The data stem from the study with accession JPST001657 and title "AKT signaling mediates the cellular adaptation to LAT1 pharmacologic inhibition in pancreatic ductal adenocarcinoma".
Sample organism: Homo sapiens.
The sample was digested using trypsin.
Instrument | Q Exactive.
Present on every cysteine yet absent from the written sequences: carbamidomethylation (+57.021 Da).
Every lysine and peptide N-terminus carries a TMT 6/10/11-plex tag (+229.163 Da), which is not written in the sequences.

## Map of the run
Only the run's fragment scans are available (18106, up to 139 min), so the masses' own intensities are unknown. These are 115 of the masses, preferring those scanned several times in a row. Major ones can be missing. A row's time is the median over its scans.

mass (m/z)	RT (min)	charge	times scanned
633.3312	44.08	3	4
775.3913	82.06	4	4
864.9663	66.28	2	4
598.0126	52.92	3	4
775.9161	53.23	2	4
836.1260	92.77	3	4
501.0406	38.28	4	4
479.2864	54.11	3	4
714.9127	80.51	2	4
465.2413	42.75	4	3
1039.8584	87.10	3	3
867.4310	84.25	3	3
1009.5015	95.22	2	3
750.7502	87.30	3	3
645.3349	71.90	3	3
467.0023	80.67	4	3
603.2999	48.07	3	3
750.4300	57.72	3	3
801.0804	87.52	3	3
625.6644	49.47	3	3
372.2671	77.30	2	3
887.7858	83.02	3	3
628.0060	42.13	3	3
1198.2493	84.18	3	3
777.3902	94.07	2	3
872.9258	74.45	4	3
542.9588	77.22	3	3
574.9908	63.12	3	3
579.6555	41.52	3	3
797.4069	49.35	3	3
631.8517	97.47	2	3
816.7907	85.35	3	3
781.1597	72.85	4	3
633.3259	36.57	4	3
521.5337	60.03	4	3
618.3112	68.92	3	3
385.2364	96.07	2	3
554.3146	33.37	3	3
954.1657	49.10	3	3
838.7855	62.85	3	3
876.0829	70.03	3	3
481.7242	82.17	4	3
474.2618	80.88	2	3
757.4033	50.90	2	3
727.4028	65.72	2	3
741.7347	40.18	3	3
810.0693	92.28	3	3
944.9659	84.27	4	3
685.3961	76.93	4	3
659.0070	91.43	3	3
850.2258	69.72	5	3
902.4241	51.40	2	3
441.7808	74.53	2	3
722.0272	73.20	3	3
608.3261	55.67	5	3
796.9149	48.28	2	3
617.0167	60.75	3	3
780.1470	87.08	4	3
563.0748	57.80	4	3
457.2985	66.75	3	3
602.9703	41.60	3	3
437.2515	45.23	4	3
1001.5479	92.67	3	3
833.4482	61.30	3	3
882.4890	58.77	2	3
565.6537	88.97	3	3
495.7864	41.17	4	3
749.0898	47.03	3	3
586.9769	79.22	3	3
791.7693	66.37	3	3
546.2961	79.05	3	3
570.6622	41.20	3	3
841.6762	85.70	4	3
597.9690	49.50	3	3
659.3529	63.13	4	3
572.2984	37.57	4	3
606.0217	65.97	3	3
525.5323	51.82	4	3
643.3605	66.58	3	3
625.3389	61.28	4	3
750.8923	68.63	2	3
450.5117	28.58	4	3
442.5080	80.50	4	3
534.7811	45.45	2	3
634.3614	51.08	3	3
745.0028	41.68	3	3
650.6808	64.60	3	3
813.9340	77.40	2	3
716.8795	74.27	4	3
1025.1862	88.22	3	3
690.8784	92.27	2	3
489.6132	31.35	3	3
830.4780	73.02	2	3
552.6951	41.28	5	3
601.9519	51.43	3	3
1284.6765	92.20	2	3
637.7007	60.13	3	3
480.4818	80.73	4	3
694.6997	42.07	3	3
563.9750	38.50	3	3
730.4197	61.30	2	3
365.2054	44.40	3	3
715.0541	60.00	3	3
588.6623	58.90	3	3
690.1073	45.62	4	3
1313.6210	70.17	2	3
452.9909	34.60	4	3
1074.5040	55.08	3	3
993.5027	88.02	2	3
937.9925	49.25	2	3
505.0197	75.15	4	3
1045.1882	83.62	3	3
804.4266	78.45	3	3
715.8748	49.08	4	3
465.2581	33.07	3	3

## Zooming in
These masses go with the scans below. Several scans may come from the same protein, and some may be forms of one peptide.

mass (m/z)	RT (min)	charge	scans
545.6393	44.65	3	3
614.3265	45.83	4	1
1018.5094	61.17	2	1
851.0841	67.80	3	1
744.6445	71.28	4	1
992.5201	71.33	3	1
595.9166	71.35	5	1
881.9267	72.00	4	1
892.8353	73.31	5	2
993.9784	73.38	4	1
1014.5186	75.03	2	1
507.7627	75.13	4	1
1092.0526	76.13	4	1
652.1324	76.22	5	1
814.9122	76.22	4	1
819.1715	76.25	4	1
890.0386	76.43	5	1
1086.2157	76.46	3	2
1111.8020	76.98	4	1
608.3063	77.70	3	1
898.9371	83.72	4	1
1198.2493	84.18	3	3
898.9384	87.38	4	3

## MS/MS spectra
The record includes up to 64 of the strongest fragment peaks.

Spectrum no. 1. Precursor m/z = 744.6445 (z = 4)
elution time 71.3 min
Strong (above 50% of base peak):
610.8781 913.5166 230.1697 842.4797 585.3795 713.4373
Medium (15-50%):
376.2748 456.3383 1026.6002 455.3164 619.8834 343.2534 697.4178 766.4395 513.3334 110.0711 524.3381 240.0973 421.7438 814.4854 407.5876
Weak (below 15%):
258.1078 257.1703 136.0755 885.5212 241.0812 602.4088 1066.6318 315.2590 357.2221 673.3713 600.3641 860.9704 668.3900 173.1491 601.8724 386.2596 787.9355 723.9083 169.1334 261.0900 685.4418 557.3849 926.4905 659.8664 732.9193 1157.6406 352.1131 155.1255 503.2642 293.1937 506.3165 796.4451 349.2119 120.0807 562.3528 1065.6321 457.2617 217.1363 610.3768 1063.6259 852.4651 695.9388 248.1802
Fragment ions:
- 376.2748: y1 +K
- 513.3334: y2 +H
- 257.1703: y2++
- 600.3641: y3 +S
- 697.4178: y4 +P
- 349.2119: y4++
- 659.8664: y7++ +PKS[+79.9663]
- 343.2534: b1 +L
- 456.3383: b2 +L
- 585.3795: b3 +E
- 713.4373: b4 +Q
- 842.4797: b5 +E
- 913.5166: b6 +A
- 1026.6002: b7 +L
- 1157.6406: b8 +M
- 766.4395: y5-H3PO4
- 562.3528: y6-H3PO4++
- 610.8781: y7-H3PO4++
- 668.3900: y8-H3PO4++
- 796.4451: y10-H3PO4++
- 860.9704: y11-H3PO4++
- 926.4905: y12-H3PO4++
- 315.2590: a1
- 557.3849: a3
- 685.4418: a4
- 814.4854: a5
- 885.5212: a6
- 240.0973: int(EQ-H2O)
- 258.1078: int(EQ)
- 261.0900: int(ME)
- 455.3164: int(PK)
- 110.0711: immonium H
- 230.1697: tag ion
Match: LLEQEALMEQQDPKS[+79.9663]PSHK [very high, 99%]

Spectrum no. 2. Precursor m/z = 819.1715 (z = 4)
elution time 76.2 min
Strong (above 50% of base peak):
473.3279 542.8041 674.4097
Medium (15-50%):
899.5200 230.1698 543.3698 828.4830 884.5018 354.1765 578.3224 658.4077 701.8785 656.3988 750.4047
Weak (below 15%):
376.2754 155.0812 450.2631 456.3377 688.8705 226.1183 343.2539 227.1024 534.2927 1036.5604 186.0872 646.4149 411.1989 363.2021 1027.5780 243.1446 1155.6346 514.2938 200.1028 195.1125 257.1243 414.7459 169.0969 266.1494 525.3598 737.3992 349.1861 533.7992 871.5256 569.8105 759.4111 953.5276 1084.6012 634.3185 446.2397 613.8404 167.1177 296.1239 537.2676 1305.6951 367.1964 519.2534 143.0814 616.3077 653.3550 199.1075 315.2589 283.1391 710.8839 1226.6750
Fragment ions:
- 376.2754: y1 +K
- 473.3279: y2 +P
- 658.4077: y4 +GQ
- 884.5018: y6 +PE
- 343.2539: b1 +L
- 456.3377: b2 +L
- 543.3698: b3 +S
- 674.4097: b4 +M
- 828.4830: b6 +PG
- 899.5200: b7 +A
- 1027.5780: b8 +Q
- 1084.6012: b9 +G
- 1155.6346: b10 +A
- 1226.6750: b11 +A
- 953.5276: y7-H3PO4
- 710.8839: y12-H3PO4++
- 525.3598: b3-H2O
- 656.3988: b4-H2O
- 315.2589: a1
- 646.4149: a4
- 871.5256: a7
- 143.0814: int(AA)
- 155.0812: int(PG)
- 167.1177: int(PP-CO)
- 169.0969: int(PA)
- 186.0872: int(QG)
- 195.1125: int(PP)
- 199.1075: int(PE-CO)
- 200.1028: int(AQ)
- 226.1183: int(QP)
- 227.1024: int(PE)
- 257.1243: int(GAQ)
- 266.1494: int(PPA)
- 283.1391: int(GQP)
- 354.1765: int(PGAQ)
- 367.1964: int(PPAT)
- 411.1989: int(PGAQG)
- 230.1698: tag ion
Match: LLSMPGAQGAAAAGSEP[+15.9949]PPATTS[+79.9663]PEGQPK at M+1 [moderate, 75%] or LLSMPGAQGAAAAGSEPP[+15.9949]PATTS[+79.9663]PEGQPK at M+1 [very low, 10%] or LLSMPGAQGAAAAGSEPPP[+15.9949]ATTS[+79.9663]PEGQPK at M+1 [very low, 10%]

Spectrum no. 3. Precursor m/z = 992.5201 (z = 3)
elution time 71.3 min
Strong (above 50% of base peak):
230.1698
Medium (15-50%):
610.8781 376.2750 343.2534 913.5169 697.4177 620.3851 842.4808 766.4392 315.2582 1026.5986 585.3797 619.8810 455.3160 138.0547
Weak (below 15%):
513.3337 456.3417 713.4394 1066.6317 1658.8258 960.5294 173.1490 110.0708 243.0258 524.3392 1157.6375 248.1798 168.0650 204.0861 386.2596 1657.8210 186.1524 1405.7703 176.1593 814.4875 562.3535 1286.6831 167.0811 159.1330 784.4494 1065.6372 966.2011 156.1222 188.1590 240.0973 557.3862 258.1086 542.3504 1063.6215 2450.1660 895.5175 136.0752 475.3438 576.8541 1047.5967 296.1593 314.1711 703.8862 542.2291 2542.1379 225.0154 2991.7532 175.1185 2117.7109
The same neutral mass as scan 1, at another charge and at about the same time. Recurring here: scan 1's b4, b5, b6, b7, b8, y1, y2 and y4.
Fragment ions:
- 376.2750: y1 +K
- 513.3337: y2 +H
- 697.4177: y4 +PS
- 343.2534: b1 +L
- 456.3417: b2 +L
- 585.3797: b3 +E
- 713.4394: b4 +Q
- 842.4808: b5 +E
- 913.5169: b6 +A
- 1026.5986: b7 +L
- 1157.6375: b8 +M
- 1286.6831: b9 +E
- 1657.8210: b12 +QQD
- 766.4392: y5-H3PO4
- 562.3535: y6-H3PO4++
- 610.8781: y7-H3PO4++
- 315.2582: a1
- 557.3862: a3
- 814.4875: a5
- 240.0973: int(EQ-H2O)
- 258.1086: int(EQ)
- 296.1593: int(EAL-H2O)
- 314.1711: int(EAL)
- 455.3160: int(PK)
- 110.0708: immonium H
- 230.1698: tag ion
- 1658.8258: b12 isotope
Match: LLEQEALMEQQDPKS[+79.9663]PSHK [very high, 99%]

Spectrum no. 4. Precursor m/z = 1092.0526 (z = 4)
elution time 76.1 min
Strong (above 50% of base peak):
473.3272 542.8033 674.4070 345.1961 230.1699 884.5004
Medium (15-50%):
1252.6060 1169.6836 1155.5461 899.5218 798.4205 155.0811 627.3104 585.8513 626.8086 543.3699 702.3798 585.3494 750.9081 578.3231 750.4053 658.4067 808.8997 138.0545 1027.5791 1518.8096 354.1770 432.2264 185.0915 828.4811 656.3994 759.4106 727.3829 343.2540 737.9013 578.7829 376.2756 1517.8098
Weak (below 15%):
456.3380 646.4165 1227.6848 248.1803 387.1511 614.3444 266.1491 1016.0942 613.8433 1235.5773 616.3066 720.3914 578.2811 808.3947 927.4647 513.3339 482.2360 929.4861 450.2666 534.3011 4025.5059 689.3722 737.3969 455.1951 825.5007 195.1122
Fragment ions:
- 727.3829: y6
- 798.4205: y7 +A
- 927.4647: y8 +E
- 1155.5461: y10 +PM
- 578.2811: y10++
- 1252.6060: y11 +P
- 626.8086: y11++
- 345.1961: b1 +N[+0.9840]
- 1235.5773: y11-NH3
- 1169.6836: b7-H3PO4
- 585.3494: b7-H3PO4++
- 387.1511: int(PSSD)
- 455.1951: int(EPPM)
- 230.1699: tag ion
- 578.7829: y10++ isotope
- 585.8513: b7-H3PO4++ isotope
- 627.3104: y11++ isotope
Match: N[+0.9840]S[+79.9663]PVTKTPPRDLPTIPGVTSPSSDEPPMEASQSHLR [low, 60%] or another sequence or form [low, 40%]

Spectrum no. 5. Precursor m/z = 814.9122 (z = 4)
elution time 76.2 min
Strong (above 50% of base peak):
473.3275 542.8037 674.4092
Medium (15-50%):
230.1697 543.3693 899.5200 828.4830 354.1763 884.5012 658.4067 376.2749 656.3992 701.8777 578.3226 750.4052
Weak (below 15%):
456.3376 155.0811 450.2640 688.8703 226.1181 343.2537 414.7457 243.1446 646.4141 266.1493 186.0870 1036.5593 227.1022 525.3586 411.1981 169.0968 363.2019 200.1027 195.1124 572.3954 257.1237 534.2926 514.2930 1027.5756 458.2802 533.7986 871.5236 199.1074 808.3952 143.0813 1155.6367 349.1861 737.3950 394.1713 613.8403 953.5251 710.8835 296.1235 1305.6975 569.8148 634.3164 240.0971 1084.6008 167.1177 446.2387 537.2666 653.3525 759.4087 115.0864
Fragment ions:
- 376.2749: y1 +K
- 473.3275: y2 +P
- 658.4067: y4 +GQ
- 884.5012: y6 +PE
- 808.3952: y13++
- 343.2537: b1 +L
- 456.3376: b2 +L
- 543.3693: b3 +S
- 674.4092: b4 +M
- 828.4830: b6 +PG
- 899.5200: b7 +A
- 1027.5756: b8 +Q
- 1084.6008: b9 +G
- 1155.6367: b10 +A
- 953.5251: y7-H3PO4
- 710.8835: y12-H3PO4++
- 759.4087: y13-H3PO4++
- 525.3586: b3-H2O
- 656.3992: b4-H2O
- 646.4141: a4
- 871.5236: a7
- 115.0864: int(AA-CO)
- 143.0813: int(AA)
- 155.0811: int(PG)
- 167.1177: int(PP-CO)
- 169.0968: int(PA)
- 186.0870: int(QG)
- 195.1124: int(PP)
- 199.1074: int(EP-CO)
- 200.1027: int(AQ)
- 226.1181: int(QP)
- 227.1022: int(EP)
- 257.1237: int(GAQ)
- 266.1493: int(PPA)
- 354.1763: int(PGAQ)
- 363.2019: int(PPPA)
- 411.1981: int(PGAQG)
- 230.1697: tag ion
Match: LLSMPGAQGAAAAGSEPPPATTS[+79.9663]PEGQPK [high, 90%]

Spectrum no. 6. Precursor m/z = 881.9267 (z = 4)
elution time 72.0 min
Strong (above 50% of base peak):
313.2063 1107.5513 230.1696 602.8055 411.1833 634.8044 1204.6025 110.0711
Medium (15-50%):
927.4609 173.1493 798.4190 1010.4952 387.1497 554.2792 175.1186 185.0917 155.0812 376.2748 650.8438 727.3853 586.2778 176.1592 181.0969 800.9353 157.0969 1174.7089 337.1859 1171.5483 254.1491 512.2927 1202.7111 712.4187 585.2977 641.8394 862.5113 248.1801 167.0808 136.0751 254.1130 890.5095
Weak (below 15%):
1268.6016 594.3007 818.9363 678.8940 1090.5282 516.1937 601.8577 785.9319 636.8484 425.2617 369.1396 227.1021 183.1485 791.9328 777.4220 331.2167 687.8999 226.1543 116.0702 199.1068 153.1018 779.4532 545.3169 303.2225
Fragment ions:
- 175.1186: y1 +R
- 425.2617: y3 +HL
- 512.2927: y4 +S
- 727.3853: y6 +SQ
- 798.4190: y7 +A
- 927.4609: y8 +E
- 1171.5483: y10 +PM[+15.9949]
- 586.2778: y10++
- 1268.6016: y11 +P
- 634.8044: y11++
- 411.1833: b1 +T[+79.9663]
- 594.3007: b8++
- 650.8438: b9++ +I
- 777.4220: b12++ +PGV
- 1010.4952: y9-CH4SO
- 1107.5513: y10-CH4SO
- 554.2792: y10-CH4SO++
- 1204.6025: y11-CH4SO
- 602.8055: y11-CH4SO++
- 545.3169: b8-H3PO4++
- 585.2977: b8-H2O++
- 1202.7111: b9-H3PO4
- 601.8577: b9-H3PO4++
- 641.8394: b9-H2O++
- 678.8940: b11-H3PO4++
- 818.9363: b13-H2O++
- 254.1491: int(PGV)
- 387.1497: int(PSSD)
- 516.1937: int(PSSDE)
- 110.0711: immonium H
- 230.1696: tag ion
Match: T[+79.9663]PPRDLPTIPGVTSPSSDEPPM[+15.9949]EASQSHLR [high, 90%]

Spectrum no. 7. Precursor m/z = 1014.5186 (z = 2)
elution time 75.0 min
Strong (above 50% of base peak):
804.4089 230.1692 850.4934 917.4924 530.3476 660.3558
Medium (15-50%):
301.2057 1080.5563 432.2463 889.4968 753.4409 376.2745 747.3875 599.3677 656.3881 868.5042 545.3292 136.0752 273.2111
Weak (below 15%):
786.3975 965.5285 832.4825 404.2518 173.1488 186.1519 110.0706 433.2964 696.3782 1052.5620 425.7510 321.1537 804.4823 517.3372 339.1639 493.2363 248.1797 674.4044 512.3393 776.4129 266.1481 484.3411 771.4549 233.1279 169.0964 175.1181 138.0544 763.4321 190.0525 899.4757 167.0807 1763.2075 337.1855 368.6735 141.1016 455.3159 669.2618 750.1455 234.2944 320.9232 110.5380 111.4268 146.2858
Fragment ions:
- 376.2745: y1 +K
- 433.2964: y2 +G
- 530.3476: y3 +P
- 301.2057: b1 +A
- 432.2463: b2 +M
- 545.3292: b3 +L
- 660.3558: b4 +D
- 747.3875: b5 +S
- 804.4089: b6 +G
- 917.4924: b7 +I
- 1080.5563: b8 +Y
- 512.3393: y3-H2O
- 599.3677: y4-H3PO4
- 656.3881: y5-H3PO4
- 753.4409: y6-H3PO4
- 850.4934: y7-H3PO4
- 425.7510: y7-H3PO4++
- 786.3975: b6-H2O
- 899.4757: b7-H2O
- 273.2111: a1
- 404.2518: a2
- 517.3372: a3
- 776.4129: a6
- 889.4968: a7
- 1052.5620: a8
- 965.5285: precursor-H3PO4++
- 136.0752: immonium Y
- 230.1692: tag ion
Match: AMLDSGIYPPGS[+79.9663]PGK [very high, 99%]

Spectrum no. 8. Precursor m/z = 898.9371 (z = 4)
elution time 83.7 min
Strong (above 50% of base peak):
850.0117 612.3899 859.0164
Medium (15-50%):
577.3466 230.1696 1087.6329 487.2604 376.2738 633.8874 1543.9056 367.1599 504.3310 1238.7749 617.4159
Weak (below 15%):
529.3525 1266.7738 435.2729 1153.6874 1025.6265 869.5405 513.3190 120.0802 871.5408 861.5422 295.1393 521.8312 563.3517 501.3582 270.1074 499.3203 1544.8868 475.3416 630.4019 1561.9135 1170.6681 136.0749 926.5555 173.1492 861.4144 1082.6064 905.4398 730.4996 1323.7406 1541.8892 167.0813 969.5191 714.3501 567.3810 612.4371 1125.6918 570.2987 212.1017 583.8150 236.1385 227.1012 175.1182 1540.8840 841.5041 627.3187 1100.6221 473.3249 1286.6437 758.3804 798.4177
Fragment ions:
- 175.1182: y1 +R
- 487.2604: y5
- 869.5405: b6
- 435.2729: b6++
- 926.5555: b7 +G
- 1025.6265: b8 +V
- 513.3190: b8++
- 1153.6874: b9 +Q
- 577.3466: b9++
- 1266.7738: b10 +L
- 633.8874: b10++
- 570.2987: y6-H3PO4
- 758.3804: y8-H3PO4
- 905.4398: y9-H3PO4
- 567.3810: b3-NH3
- 1286.6437: b23-H2O++
- 1125.6918: a9
- 1238.7749: a10
- 212.1017: int(PGG)
- 270.1074: int(PGD)
- 367.1599: int(PPGD)
- 120.0802: immonium F
- 136.0749: immonium Y
- 230.1696: tag ion
Match: RVVLGDGVQLPPGDYSTT[+79.9663]PGGTLFSTT[+79.9663]PGGTR [very low, 25%] or RVVLGDGVQLPPGDY[+79.9663]STTPGGTLFSTT[+79.9663]PGGTR [very low, 20%] or RVVLGDGVQLPPGDYS[+79.9663]TTPGGTLFSTT[+79.9663]PGGTR [very low, 15%] or RVVLGDGVQLPPGDYSTTPGGT[+79.9663]LFSTT[+79.9663]PGGTR [very low, 10%] or another sequence or form [very low, 30%]

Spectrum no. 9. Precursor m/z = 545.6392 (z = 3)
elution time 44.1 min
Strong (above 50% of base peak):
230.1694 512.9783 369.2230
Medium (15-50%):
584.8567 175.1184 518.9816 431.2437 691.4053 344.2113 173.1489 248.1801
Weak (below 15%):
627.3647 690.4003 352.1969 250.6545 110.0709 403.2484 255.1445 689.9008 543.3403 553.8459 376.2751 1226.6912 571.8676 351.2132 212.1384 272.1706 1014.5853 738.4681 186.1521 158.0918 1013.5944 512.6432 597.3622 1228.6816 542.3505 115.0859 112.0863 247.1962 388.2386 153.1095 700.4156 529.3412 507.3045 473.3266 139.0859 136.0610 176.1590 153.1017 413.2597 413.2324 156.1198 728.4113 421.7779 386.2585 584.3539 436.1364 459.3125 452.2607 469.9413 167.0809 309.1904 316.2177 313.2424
Fragment ions:
- 175.1184: y1 +R
- 272.1706: y2 +P
- 369.2230: y3 +P
- 344.2113: b1 +N
- 431.2437: b2 +S
- 627.3647: b4 +PV
- 728.4113: b5 +T
- 543.3403: b6++ +K
- 158.0918: y1-NH3
- 255.1445: y2-NH3
- 351.2132: y3-H2O
- 352.1969: y3-NH3
- 452.2607: y4-H3PO4
- 553.8459: y8-H3PO4++
- 597.3622: y9-H3PO4++
- 413.2324: b2-H2O
- 584.8567: b7-H3PO4++
- 316.2177: a1
- 403.2484: a2
- 700.4156: a5
- 512.9783: precursor-H3PO4+++
- 459.3125: int(TK)
- 112.0863: immonium R-NH3
- 230.1694: tag ion
Match: NSPVTKT[+79.9663]PPR [very high, 99%]

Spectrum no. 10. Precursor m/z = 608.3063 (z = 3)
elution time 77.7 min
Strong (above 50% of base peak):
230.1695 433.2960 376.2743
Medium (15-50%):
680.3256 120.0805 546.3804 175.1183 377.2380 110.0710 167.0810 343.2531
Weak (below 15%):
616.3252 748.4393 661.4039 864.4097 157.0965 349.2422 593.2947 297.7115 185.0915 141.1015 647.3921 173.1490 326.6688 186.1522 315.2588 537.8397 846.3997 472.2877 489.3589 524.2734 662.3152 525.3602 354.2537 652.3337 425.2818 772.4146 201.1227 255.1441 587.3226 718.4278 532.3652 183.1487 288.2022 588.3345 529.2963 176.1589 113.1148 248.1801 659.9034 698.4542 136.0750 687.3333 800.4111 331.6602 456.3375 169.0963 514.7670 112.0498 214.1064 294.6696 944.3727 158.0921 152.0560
Fragment ions:
- 376.2743: y1 +K
- 433.2960: y2 +G
- 546.3804: y3 +L
- 661.4039: y4 +D
- 748.4393: y5 +S
- 377.2380: b1 +F
- 524.2734: b2 +M[+15.9949]
- 593.2947: b3-H2O
- 680.3256: b4-H3PO4
- 864.4097: b6-H3PO4
- 944.3727: b6-H2O
- 349.2422: a1
- 120.0805: immonium F
- 230.1695: tag ion
Match: FM[+15.9949]SS[+79.9663]PSLSDLGK [moderate, 65%] or FM[+15.9949]S[+79.9663]SPSLSDLGK [very low, 30%]

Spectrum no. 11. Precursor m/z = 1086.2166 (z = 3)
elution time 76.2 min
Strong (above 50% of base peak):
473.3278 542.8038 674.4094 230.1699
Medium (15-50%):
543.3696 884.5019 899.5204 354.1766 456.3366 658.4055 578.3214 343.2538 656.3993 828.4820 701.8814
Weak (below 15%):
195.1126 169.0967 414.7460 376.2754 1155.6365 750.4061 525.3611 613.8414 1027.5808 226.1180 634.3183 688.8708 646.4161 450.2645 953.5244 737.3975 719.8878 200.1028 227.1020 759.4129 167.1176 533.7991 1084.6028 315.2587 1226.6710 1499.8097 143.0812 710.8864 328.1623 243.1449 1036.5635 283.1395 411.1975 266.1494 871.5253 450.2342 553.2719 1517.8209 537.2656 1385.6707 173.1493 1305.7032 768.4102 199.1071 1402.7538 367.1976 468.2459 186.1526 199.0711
Same neutral mass as scan 5, at another charge and at about the same time. Shared peaks include scan 5's b7, b8, b9, b10, y1, y2, y4 and y6.
Fragment ions:
- 376.2754: y1 +K
- 473.3278: y2 +P
- 658.4055: y4 +GQ
- 884.5019: y6 +PE
- 343.2538: b1 +L
- 456.3366: b2 +L
- 543.3696: b3 +S
- 674.4094: b4 +M
- 828.4820: b6 +PG
- 899.5204: b7 +A
- 1027.5808: b8 +Q
- 1084.6028: b9 +G
- 1155.6365: b10 +A
- 1226.6710: b11 +A
- 953.5244: y7-H3PO4
- 710.8864: y12-H3PO4++
- 1517.8209: y13-H3PO4
- 759.4129: y13-H3PO4++
- 525.3611: b3-H2O
- 656.3993: b4-H2O
- 315.2587: a1
- 646.4161: a4
- 871.5253: a7
- 143.0812: int(AA)
- 167.1176: int(PP-CO)
- 169.0967: int(PA)
- 195.1126: int(PP)
- 199.1071: int(EP-CO)
- 200.1028: int(AQ)
- 226.1180: int(QP)
- 227.1020: int(EP)
- 266.1494: int(PPA)
- 283.1395: int(GQP)
- 328.1623: int(AQGA)
- 354.1766: int(PGAQ)
- 367.1976: int(PPAT)
- 411.1975: int(PGAQG)
- 468.2459: int(PPATT)
- 230.1699: tag ion
Match: LLSMPGAQGAAAAGSEPPPATTS[+79.9663]PEGQPK [high, 90%]

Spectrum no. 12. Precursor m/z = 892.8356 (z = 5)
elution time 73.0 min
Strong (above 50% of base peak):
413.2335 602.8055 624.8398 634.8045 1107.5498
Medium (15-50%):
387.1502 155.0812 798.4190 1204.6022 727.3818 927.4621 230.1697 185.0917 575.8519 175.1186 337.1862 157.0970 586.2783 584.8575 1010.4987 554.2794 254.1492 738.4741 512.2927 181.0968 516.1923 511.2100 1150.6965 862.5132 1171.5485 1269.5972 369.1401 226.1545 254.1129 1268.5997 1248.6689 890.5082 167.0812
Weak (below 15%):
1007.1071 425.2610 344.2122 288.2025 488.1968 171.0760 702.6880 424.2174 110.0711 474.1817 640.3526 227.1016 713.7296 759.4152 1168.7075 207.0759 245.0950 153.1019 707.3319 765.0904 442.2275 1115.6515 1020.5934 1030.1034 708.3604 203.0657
Fragment ions:
- 175.1186: y1 +R
- 288.2025: y2 +L
- 425.2610: y3 +H
- 512.2927: y4 +S
- 640.3526: y5 +Q
- 727.3818: y6 +S
- 798.4190: y7 +A
- 927.4621: y8 +E
- 1171.5485: y10 +PM[+15.9949]
- 586.2783: y10++
- 1268.5997: y11 +P
- 634.8045: y11++
- 344.2122: b1 +N
- 511.2100: b2 +S[+79.9663]
- 707.3319: b4 +PV
- 1010.4987: y9-CH4SO
- 1107.5498: y10-CH4SO
- 554.2794: y10-CH4SO++
- 1204.6022: y11-CH4SO
- 602.8055: y11-CH4SO++
- 413.2335: b2-H3PO4
- 1168.7075: b7-H3PO4
- 1248.6689: b7-H2O
- 584.8575: b7-H3PO4++
- 624.8398: b7-H2O++
- 155.0812: int(PG)
- 157.0970: int(GV)
- 167.0812: int(PS-H2O)
- 185.0917: int(PS)
- 203.0657: int(SD)
- 227.1016: int(EP)
- 245.0950: int(PM[+15.9949])
- 254.1492: int(PGV)
- 387.1502: int(PSSD)
- 516.1923: int(PSSDE)
- 110.0711: immonium H
- 230.1697: tag ion
- 1269.5972: y11 isotope
Match: NS[+79.9663]PVTKTPPRDLPTIPGVTS[+79.9663]PSSDEPPM[+15.9949]EASQSHLR [very low, 20%] or NS[+79.9663]PVTKT[+79.9663]PPRDLPTIPGVTSPSSDEPPM[+15.9949]EASQSHLR [very low, 20%] or NS[+79.9663]PVTKTPPRDLPTIPGVTSPSS[+79.9663]DEPPM[+15.9949]EASQSHLR [very low, 15%] or NS[+79.9663]PVTKTPPRDLPTIPGVTSPS[+79.9663]SDEPPM[+15.9949]EASQSHLR [very low, 10%] or another sequence or form [very low, 35%]

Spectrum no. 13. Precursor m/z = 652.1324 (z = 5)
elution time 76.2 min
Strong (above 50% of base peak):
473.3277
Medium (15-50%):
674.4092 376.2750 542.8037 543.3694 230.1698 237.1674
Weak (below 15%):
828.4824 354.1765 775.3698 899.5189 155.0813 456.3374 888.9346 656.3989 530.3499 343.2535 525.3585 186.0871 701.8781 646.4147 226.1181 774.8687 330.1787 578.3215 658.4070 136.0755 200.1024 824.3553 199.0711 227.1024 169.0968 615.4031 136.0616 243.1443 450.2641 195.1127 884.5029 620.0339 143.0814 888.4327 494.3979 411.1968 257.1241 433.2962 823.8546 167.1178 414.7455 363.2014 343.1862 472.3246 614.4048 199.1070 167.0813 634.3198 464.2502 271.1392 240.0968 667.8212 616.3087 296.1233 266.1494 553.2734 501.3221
Fragment ions:
- 376.2750: y1 +K
- 473.3277: y2 +P
- 237.1674: y2++
- 658.4070: y4 +GQ
- 884.5029: y6 +PE
- 343.2535: b1 +L
- 456.3374: b2 +L
- 543.3694: b3 +S
- 674.4092: b4 +M
- 828.4824: b6 +PG
- 899.5189: b7 +A
- 525.3585: b3-H2O
- 656.3989: b4-H2O
- 646.4147: a4
- 143.0814: int(AA)
- 155.0813: int(PG)
- 167.1178: int(PP-CO)
- 169.0968: int(PA)
- 186.0871: int(QG)
- 195.1127: int(PP)
- 199.1070: int(EP-CO)
- 200.1024: int(AQ)
- 226.1181: int(QP)
- 227.1024: int(EP)
- 257.1241: int(GAQ)
- 266.1494: int(PPA)
- 271.1392: int(GAAA)
- 354.1765: int(PGAQ)
- 363.2014: int(PPPA)
- 411.1968: int(PGAQG)
- 464.2502: int(PPPAT)
- 230.1698: tag ion
Match: LLSMPGAQGAAAAGSEPPPATTS[+79.9663]PEGQPK [low, 50%] or LLSMPGAQGAAAAGS[+79.9663]EPPPATTSPEGQPK [very low, 15%] or LLSMPGAQGAAAAGSEPPPAT[+79.9663]TSPEGQPK [very low, 15%] or LLSMPGAQGAAAAGSEPPPATT[+79.9663]SPEGQPK [very low, 15%]

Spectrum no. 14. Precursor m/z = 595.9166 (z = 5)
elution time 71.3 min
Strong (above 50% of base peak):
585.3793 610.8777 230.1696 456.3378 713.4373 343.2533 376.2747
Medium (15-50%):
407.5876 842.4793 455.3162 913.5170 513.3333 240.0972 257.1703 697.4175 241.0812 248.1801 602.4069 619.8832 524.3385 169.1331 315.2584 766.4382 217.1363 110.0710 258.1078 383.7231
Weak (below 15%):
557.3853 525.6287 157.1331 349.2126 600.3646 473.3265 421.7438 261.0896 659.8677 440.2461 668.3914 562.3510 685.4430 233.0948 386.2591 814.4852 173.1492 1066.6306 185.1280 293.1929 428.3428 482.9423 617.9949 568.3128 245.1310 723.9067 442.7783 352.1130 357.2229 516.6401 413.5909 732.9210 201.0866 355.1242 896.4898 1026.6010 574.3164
Same neutral mass as scan 1, at another charge and at about the same time. Shared peaks include that scan's b7, y1, y2, y2++, y3, y4, y4++ and y7++.
Fragment ions:
- 376.2747: y1 +K
- 513.3333: y2 +H
- 257.1703: y2++
- 600.3646: y3 +S
- 697.4175: y4 +P
- 349.2126: y4++
- 659.8677: y7++ +PKS[+79.9663]
- 440.2461: y7+++
- 343.2533: b1 +L
- 456.3378: b2 +L
- 585.3793: b3 +E
- 713.4373: b4 +Q
- 842.4793: b5 +E
- 913.5170: b6 +A
- 1026.6010: b7 +L
- 766.4382: y5-H3PO4
- 383.7231: y5-H3PO4++
- 562.3510: y6-H3PO4++
- 610.8777: y7-H3PO4++
- 668.3914: y8-H3PO4++
- 896.4898: b6-NH3
- 315.2584: a1
- 428.3428: a2
- 557.3853: a3
- 685.4430: a4
- 814.4852: a5
- 157.1331: int(AL-CO)
- 185.1280: int(AL)
- 201.0866: int(EA)
- 217.1363: int(LM-CO)
- 233.0948: int(ME-CO)
- 240.0972: int(EQ-H2O)
- 245.1310: int(LM)
- 258.1078: int(EQ)
- 261.0896: int(ME)
- 455.3162: int(PK)
- 110.0710: immonium H
- 230.1696: tag ion
Match: LLEQEALMEQQDPKS[+79.9663]PSHK [very high, 99%]

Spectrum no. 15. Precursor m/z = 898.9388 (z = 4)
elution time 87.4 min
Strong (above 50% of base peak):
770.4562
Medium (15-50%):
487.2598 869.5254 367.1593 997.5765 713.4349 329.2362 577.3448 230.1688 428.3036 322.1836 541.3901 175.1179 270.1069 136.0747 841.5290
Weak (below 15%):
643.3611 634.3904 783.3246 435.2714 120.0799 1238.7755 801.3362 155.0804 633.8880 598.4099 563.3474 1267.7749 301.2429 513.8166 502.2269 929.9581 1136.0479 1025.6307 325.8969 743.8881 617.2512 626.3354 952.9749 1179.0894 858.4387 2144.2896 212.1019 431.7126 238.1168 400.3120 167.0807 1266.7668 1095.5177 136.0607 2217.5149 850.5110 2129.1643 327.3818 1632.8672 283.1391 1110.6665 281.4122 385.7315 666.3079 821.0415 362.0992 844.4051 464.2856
Fragment ions: no ion series assigned
Match: unidentified

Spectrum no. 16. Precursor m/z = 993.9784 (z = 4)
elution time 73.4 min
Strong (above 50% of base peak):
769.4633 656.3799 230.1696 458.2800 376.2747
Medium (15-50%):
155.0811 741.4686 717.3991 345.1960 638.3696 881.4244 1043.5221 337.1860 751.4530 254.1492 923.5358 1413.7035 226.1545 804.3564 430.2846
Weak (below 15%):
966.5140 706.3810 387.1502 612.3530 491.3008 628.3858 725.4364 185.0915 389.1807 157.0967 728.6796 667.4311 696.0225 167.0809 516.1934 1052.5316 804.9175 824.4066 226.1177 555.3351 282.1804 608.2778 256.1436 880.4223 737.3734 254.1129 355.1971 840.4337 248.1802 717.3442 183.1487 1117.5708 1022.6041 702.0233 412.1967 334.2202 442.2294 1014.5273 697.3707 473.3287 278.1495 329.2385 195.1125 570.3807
Fragment ions:
- 376.2747: y1 +K
- 491.3008: y2 +D
- 717.3991: y4 +PE
- 345.1960: b1 +D
- 458.2800: b2 +L
- 555.3351: b3 +P
- 656.3799: b4 +T
- 769.4633: b5 +I
- 923.5358: b7 +PG
- 1022.6041: b8 +V
- 697.3707: y10-H3PO4++
- 804.9175: y12-H3PO4++
- 840.4337: y13-H3PO4++
- 880.4223: y13-H2O++
- 638.3696: b4-H2O
- 751.4530: b5-H2O
- 430.2846: a2
- 628.3858: a4
- 741.4686: a5
- 155.0811: int(PG)
- 157.0967: int(GV)
- 167.0809: int(SP-H2O)
- 185.0915: int(SP)
- 195.1125: int(PP)
- 254.1492: int(PGV)
- 355.1971: int(PGVT)
- 387.1502: int(PSSD)
- 442.2294: int(PGVTS)
- 516.1934: int(PSSDE)
- 230.1696: tag ion
Match: DLPTIPGVTSPSSDEPPM[+15.9949]EASQSHLRNS[+79.9663]PEDK [moderate, 70%] or DLPTIPGVTSPSSDEPPM[+15.9949]EASQS[+79.9663]HLRNSPEDK [very low, 15%] or DLPTIPGVTSPSSDEPPM[+15.9949]EAS[+79.9663]QSHLRNSPEDK [very low, 5%]

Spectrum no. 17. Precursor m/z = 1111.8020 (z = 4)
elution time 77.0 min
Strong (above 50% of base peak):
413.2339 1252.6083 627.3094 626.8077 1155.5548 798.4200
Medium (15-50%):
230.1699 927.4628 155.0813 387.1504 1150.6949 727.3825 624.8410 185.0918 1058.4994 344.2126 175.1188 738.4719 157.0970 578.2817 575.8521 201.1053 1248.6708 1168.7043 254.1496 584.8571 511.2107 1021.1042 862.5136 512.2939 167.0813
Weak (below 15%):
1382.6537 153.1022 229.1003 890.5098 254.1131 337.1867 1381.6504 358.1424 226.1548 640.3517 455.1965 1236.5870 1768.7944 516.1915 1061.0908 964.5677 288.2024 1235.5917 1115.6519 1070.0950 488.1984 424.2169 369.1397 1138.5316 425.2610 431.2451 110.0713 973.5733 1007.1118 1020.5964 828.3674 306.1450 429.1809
Fragment ions:
- 175.1188: y1 +R
- 288.2024: y2 +L
- 425.2610: y3 +H
- 512.2939: y4 +S
- 640.3517: y5 +Q
- 727.3825: y6 +S
- 798.4200: y7 +A
- 927.4628: y8 +E
- 1058.4994: y9 +M
- 1155.5548: y10 +P
- 578.2817: y10++
- 1252.6083: y11 +P
- 626.8077: y11++
- 1381.6504: y12 +E
- 344.2126: b1 +N
- 511.2107: b2 +S[+79.9663]
- 1138.5316: y10-NH3
- 1235.5917: y11-NH3
- 413.2339: b2-H3PO4
- 1168.7043: b7-H3PO4
- 1248.6708: b7-H2O
- 584.8571: b7-H3PO4++
- 624.8410: b7-H2O++
- 155.0813: int(PG)
- 157.0970: int(GV)
- 167.0813: int(PS-H2O)
- 185.0918: int(PS)
- 201.1053: int(PM-CO)
- 229.1003: int(PM)
- 254.1496: int(PGV)
- 358.1424: int(PME)
- 387.1504: int(PSSD)
- 429.1809: int(PMEA)
- 455.1965: int(EPPM)
- 516.1915: int(PSSDE)
- 110.0713: immonium H
- 230.1699: tag ion
- 627.3094: y11++ isotope
- 1236.5870: y11-NH3 isotope
- 1382.6537: y12 isotope
Match: NS[+79.9663]PVTKTPPRDLPTIPGVTS[+79.9663]PSSDEPPMEASQSHLR [very low, 20%] or NS[+79.9663]PVTKTPPRDLPTIPGVTSPSS[+79.9663]DEPPMEASQSHLR [very low, 15%] or NS[+79.9663]PVTKT[+79.9663]PPRDLPTIPGVTSPSSDEPPMEASQSHLR [very low, 15%] or NS[+79.9663]PVTKTPPRDLPTIPGVTSPS[+79.9663]SDEPPMEASQSHLR [very low, 10%] or another sequence or form [low, 40%]

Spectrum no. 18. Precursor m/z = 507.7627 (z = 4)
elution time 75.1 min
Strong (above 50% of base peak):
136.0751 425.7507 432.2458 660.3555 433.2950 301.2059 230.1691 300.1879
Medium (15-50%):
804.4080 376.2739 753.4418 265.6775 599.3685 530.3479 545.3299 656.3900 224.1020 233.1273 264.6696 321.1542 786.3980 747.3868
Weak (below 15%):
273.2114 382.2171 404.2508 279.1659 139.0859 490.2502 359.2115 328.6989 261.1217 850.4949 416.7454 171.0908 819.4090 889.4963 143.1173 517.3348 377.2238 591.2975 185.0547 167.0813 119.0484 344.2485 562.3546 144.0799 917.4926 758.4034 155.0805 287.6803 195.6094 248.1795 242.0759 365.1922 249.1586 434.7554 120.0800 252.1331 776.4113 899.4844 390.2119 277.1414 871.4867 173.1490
Same neutral mass as scan 7, in a different charge state and at about the same time. Recurring here: scan 7's b3, b4, b5, b6, b7, y1, y2 and y3.
Fragment ions:
- 376.2739: y1 +K
- 433.2950: y2 +G
- 530.3479: y3 +P
- 265.6775: y3++
- 301.2059: b1 +A
- 432.2458: b2 +M
- 545.3299: b3 +L
- 660.3555: b4 +D
- 747.3868: b5 +S
- 804.4080: b6 +G
- 917.4926: b7 +I
- 599.3685: y4-H3PO4
- 300.1879: y4-H3PO4++
- 656.3900: y5-H3PO4
- 328.6989: y5-H3PO4++
- 753.4418: y6-H3PO4
- 377.2238: y6-H3PO4++
- 850.4949: y7-H3PO4
- 425.7507: y7-H3PO4++
- 786.3980: b6-H2O
- 899.4844: b7-H2O
- 273.2114: a1
- 404.2508: a2
- 517.3348: a3
- 776.4113: a6
- 889.4963: a7
- 155.0805: int(PG)
- 233.1273: int(YP-CO)
- 252.1331: int(PPG)
- 261.1217: int(YP)
- 136.0751: immonium Y
- 230.1691: tag ion
Match: AMLDSGIYPPGS[+79.9663]PGK [very high, 99%]

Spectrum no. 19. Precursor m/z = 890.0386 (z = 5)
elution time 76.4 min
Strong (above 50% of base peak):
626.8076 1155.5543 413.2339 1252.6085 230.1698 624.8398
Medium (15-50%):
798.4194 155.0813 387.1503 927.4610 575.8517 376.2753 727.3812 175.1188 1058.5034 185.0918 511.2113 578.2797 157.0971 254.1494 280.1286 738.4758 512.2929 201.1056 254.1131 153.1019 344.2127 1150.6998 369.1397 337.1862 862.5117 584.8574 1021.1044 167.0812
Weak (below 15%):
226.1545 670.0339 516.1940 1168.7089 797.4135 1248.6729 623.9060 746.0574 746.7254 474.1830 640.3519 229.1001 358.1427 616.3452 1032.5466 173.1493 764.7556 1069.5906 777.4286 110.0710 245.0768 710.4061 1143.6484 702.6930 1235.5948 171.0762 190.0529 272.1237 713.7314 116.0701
Fragment ions:
- 175.1188: y1 +R
- 512.2929: y4 +SHL
- 640.3519: y5 +Q
- 727.3812: y6 +S
- 798.4194: y7 +A
- 927.4610: y8 +E
- 1058.5034: y9 +M
- 1155.5543: y10 +P
- 578.2797: y10++
- 1252.6085: y11 +P
- 626.8076: y11++
- 344.2127: b1 +N
- 511.2113: b2 +S[+79.9663]
- 746.0574: b15+++
- 797.4135: b17+++ +PG
- 413.2339: b2-H3PO4
- 710.4061: b5-H3PO4
- 1248.6729: b7-H3PO4
- 624.8398: b7-H3PO4++
- 1069.5906: b15-H3PO4++
- 155.0813: int(PG)
- 157.0971: int(GV)
- 167.0812: int(SP-H2O)
- 185.0918: int(SP)
- 201.1056: int(PM-CO)
- 229.1001: int(PM)
- 245.0768: int(DE)
- 254.1131: int(SPS-H2O)
- 254.1494: int(PGV)
- 272.1237: int(SPS)
- 358.1427: int(PME)
- 387.1503: int(PSSD)
- 516.1940: int(PSSDE)
- 110.0710: immonium H
- 230.1698: tag ion
Match: NS[+79.9663]PVTKT[+79.9663]PPRDLPTIPGVTSPSSDEPPMEASQSHLR at M+2 [very low, 35%] or NS[+79.9663]PVTKTPPRDLPT[+79.9663]IPGVTSPSSDEPPMEASQSHLR at M+2 [very low, 20%] or NS[+79.9663]PVTKTPPRDLPTIPGVTS[+79.9663]PSSDEPPMEASQSHLR at M+2 [very low, 10%] or NS[+79.9663]PVTKTPPRDLPTIPGVTSPSS[+79.9663]DEPPMEASQSHLR at M+2 [very low, 5%] or another sequence or form [very low, 30%]

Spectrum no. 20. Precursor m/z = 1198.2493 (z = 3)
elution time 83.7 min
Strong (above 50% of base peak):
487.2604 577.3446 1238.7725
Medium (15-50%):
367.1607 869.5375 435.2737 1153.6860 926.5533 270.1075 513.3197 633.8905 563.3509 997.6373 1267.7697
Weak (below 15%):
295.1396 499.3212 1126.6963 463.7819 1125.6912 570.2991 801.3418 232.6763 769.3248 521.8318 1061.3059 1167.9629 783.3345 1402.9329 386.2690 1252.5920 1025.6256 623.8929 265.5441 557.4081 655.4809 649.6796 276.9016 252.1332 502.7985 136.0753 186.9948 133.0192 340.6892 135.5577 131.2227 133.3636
Fragment ions:
- 487.2604: y5
- 769.3248: y7 +TT[+79.9663]
- 386.2690: b1 +R
- 869.5375: b6
- 435.2737: b6++
- 926.5533: b7 +G
- 463.7819: b7++
- 1025.6256: b8 +V
- 513.3197: b8++
- 1153.6860: b9 +Q
- 577.3446: b9++
- 633.8905: b10++ +L
- 570.2991: y6-H3PO4
- 997.6373: a8
- 1125.6912: a9
- 252.1332: int(PPG)
- 270.1075: int(PGD)
- 367.1607: int(PPGD)
- 136.0753: immonium Y
- 1126.6963: a9 isotope
Match: RVVLGDGVQLPPGDYSTT[+79.9663]PGGTLFSTT[+79.9663]PGGTR [very low, 20%] or RVVLGDGVQLPPGDYS[+79.9663]TTPGGTLFSTT[+79.9663]PGGTR [very low, 15%] or RVVLGDGVQLPPGDY[+79.9663]STTPGGTLFSTT[+79.9663]PGGTR [very low, 10%] or RVVLGDGVQLPPGDYSTTPGGTLFS[+79.9663]TT[+79.9663]PGGTR [very low, 10%] or another sequence or form [low, 45%]

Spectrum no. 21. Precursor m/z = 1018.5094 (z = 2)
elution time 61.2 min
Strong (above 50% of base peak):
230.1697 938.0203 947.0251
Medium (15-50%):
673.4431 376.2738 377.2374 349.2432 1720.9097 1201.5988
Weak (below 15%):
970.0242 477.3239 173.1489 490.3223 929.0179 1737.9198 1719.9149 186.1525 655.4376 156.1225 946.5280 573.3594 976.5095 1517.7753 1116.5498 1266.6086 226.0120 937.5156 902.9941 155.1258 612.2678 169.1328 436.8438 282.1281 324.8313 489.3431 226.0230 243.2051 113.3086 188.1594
Fragment ions:
- 376.2738: y1 +K
- 477.3239: y2 +T
- 673.4431: y4 +PV
- 377.2374: b1 +F
- 490.3223: b2 +L
- 655.4376: y4-H2O
- 573.3594: b3-CH4SO
- 349.2432: a1
- 230.1697: tag ion
Match: FLM[+15.9949]ECRNS[+79.9663]PVTK [high, 90%]

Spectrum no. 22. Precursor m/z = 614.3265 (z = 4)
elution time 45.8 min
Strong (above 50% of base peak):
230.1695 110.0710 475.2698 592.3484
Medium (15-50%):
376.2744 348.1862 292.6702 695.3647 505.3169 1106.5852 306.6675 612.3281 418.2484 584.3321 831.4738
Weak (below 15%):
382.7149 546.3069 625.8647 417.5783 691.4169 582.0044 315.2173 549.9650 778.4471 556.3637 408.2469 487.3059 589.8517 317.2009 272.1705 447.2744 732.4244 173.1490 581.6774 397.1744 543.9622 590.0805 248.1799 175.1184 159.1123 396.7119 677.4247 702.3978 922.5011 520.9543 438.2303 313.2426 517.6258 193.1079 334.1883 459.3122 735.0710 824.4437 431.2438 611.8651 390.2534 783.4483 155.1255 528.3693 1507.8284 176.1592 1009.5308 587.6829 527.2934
Fragment ions:
- 376.2744: y1 +K
- 505.3169: y2 +E
- 592.3484: y3 +S
- 691.4169: y4 +V
- 778.4471: y5 +S
- 922.5011: y7 +GS
- 1009.5308: y8 +S
- 1106.5852: y9 +P
- 732.4244: y10++ +K
- 831.4738: y12++ +PT
- 317.2009: b1 +S
- 418.2484: b2 +T
- 475.2698: b3 +G
- 612.3281: b4 +H
- 306.6675: b4++
- 397.1744: b5++ +T[+79.9663]
- 487.3059: y2-H2O
- 695.3647: b5-H3PO4
- 348.1862: b5-H3PO4++
- 396.7119: b6-H3PO4++
- 625.8647: b8-H3PO4++
- 390.2534: a2
- 447.2744: a3
- 584.3321: a4
- 459.3122: int(TK)
- 556.3637: int(PTK)
- 110.0710: immonium H
- 230.1695: tag ion
Match: STGHT[+79.9663]PTKPSGSSVSEK [very high, 99%]

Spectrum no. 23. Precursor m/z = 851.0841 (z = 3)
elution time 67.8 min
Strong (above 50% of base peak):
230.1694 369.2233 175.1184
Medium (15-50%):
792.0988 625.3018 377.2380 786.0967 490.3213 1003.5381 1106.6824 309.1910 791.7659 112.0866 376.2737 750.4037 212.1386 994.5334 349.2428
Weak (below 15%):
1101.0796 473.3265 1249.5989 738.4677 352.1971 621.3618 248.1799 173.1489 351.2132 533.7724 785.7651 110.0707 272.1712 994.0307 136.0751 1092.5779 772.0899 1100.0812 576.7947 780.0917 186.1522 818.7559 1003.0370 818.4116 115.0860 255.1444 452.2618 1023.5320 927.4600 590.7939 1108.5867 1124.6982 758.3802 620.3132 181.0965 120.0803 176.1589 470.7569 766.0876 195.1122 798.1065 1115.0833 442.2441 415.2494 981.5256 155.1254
Against scan 9, the neutral mass is about 916.33 Da heavier. The peaks in common include that scan's y1, y2 and y3.
Fragment ions:
- 175.1184: y1 +R
- 272.1712: y2 +P
- 369.2233: y3 +P
- 377.2380: b1 +F
- 490.3213: b2 +L
- 621.3618: b3 +M
- 750.4037: b4 +E
- 533.7724: b6++ +CR
- 590.7939: b7++ +N
- 255.1444: y2-NH3
- 351.2132: y3-H2O
- 352.1971: y3-NH3
- 452.2618: y4-H3PO4
- 1106.6824: y8-H3PO4
- 1249.5989: b8-H3PO4
- 625.3018: b8-H3PO4++
- 349.2428: a1
- 112.0866: immonium R-NH3
- 120.0803: immonium F
- 230.1694: tag ion
Match: FLMECRNS[+79.9663]PVTKT[+79.9663]PPR [high, 95%]

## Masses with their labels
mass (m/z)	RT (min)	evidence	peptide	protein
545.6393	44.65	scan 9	NSPVTKT[+79.9663]PPR	EIF4EBP1
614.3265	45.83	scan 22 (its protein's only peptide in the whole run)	STGHT[+79.9663]PTKPSGSSVSEK	NCOA7 (rests on one peptide)
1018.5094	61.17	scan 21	FLM[+15.9949]ECRNS[+79.9663]PVTK	EIF4EBP1
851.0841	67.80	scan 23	FLMECRNS[+79.9663]PVTKT[+79.9663]PPR	EIF4EBP1
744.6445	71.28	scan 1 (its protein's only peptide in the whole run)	LLEQEALMEQQDPKS[+79.9663]PSHK	FMNL2 (rests on one peptide)
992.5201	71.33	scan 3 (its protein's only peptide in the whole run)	LLEQEALMEQQDPKS[+79.9663]PSHK	FMNL2 (rests on one peptide)
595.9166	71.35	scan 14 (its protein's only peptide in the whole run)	LLEQEALMEQQDPKS[+79.9663]PSHK	FMNL2 (rests on one peptide)
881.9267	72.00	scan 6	T[+79.9663]PPRDLPTIPGVTSPSSDEPPM[+15.9949]EASQSHLR	EIF4EBP1
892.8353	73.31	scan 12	NS[+79.9663]PVTKTPPRDLPTIPGVTS[+79.9663]PSSDEPPM[+15.9949]EASQSHLR (only a guess)	EIF4EBP1, if the peptide is right
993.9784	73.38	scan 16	DLPTIPGVTSPSSDEPPM[+15.9949]EASQSHLRNS[+79.9663]PEDK (site uncertain)	EIF4EBP1
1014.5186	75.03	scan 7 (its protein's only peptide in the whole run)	AMLDSGIYPPGS[+79.9663]PGK	SNAPIN (rests on one peptide)
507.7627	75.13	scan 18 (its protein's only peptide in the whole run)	AMLDSGIYPPGS[+79.9663]PGK	SNAPIN (rests on one peptide)
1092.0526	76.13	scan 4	N[+0.9840]S[+79.9663]PVTKTPPRDLPTIPGVTSPSSDEPPMEASQSHLR (uncertain)	EIF4EBP1, if the peptide is right
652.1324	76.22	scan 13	LLSMPGAQGAAAAGSEPPPATTS[+79.9663]PEGQPK (site uncertain)	EHMT2
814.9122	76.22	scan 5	LLSMPGAQGAAAAGSEPPPATTS[+79.9663]PEGQPK	EHMT2
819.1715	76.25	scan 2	LLSMPGAQGAAAAGSEP[+15.9949]PPATTS[+79.9663]PEGQPK at M+1 (site uncertain)	EHMT2
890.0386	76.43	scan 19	NS[+79.9663]PVTKT[+79.9663]PPRDLPTIPGVTSPSSDEPPMEASQSHLR at M+2 (only a guess)	EIF4EBP1, if the peptide is right
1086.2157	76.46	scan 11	LLSMPGAQGAAAAGSEPPPATTS[+79.9663]PEGQPK	EHMT2
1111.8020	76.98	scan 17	NS[+79.9663]PVTKTPPRDLPTIPGVTS[+79.9663]PSSDEPPMEASQSHLR (only a guess)	EIF4EBP1, if the peptide is right
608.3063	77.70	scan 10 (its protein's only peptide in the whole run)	FM[+15.9949]SS[+79.9663]PSLSDLGK (site uncertain)	PRR5 (rests on one peptide)
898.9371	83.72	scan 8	RVVLGDGVQLPPGDYSTT[+79.9663]PGGTLFSTT[+79.9663]PGGTR (only a guess)	EIF4EBP1, if the peptide is right
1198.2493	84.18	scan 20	RVVLGDGVQLPPGDYSTT[+79.9663]PGGTLFSTT[+79.9663]PGGTR (only a guess)	EIF4EBP1, if the peptide is right
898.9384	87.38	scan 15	no label	-

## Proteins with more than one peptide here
- Scans 6, 9, 16, 21 and 23: 5 peptides of Eukaryotic translation initiation factor 4E-binding protein 1 (EIF4EBP1, Q13541). These scans cover residues 58-105 of its 118 residues. Scans 4, 8, 12, 17, 19 and 20 may belong here too.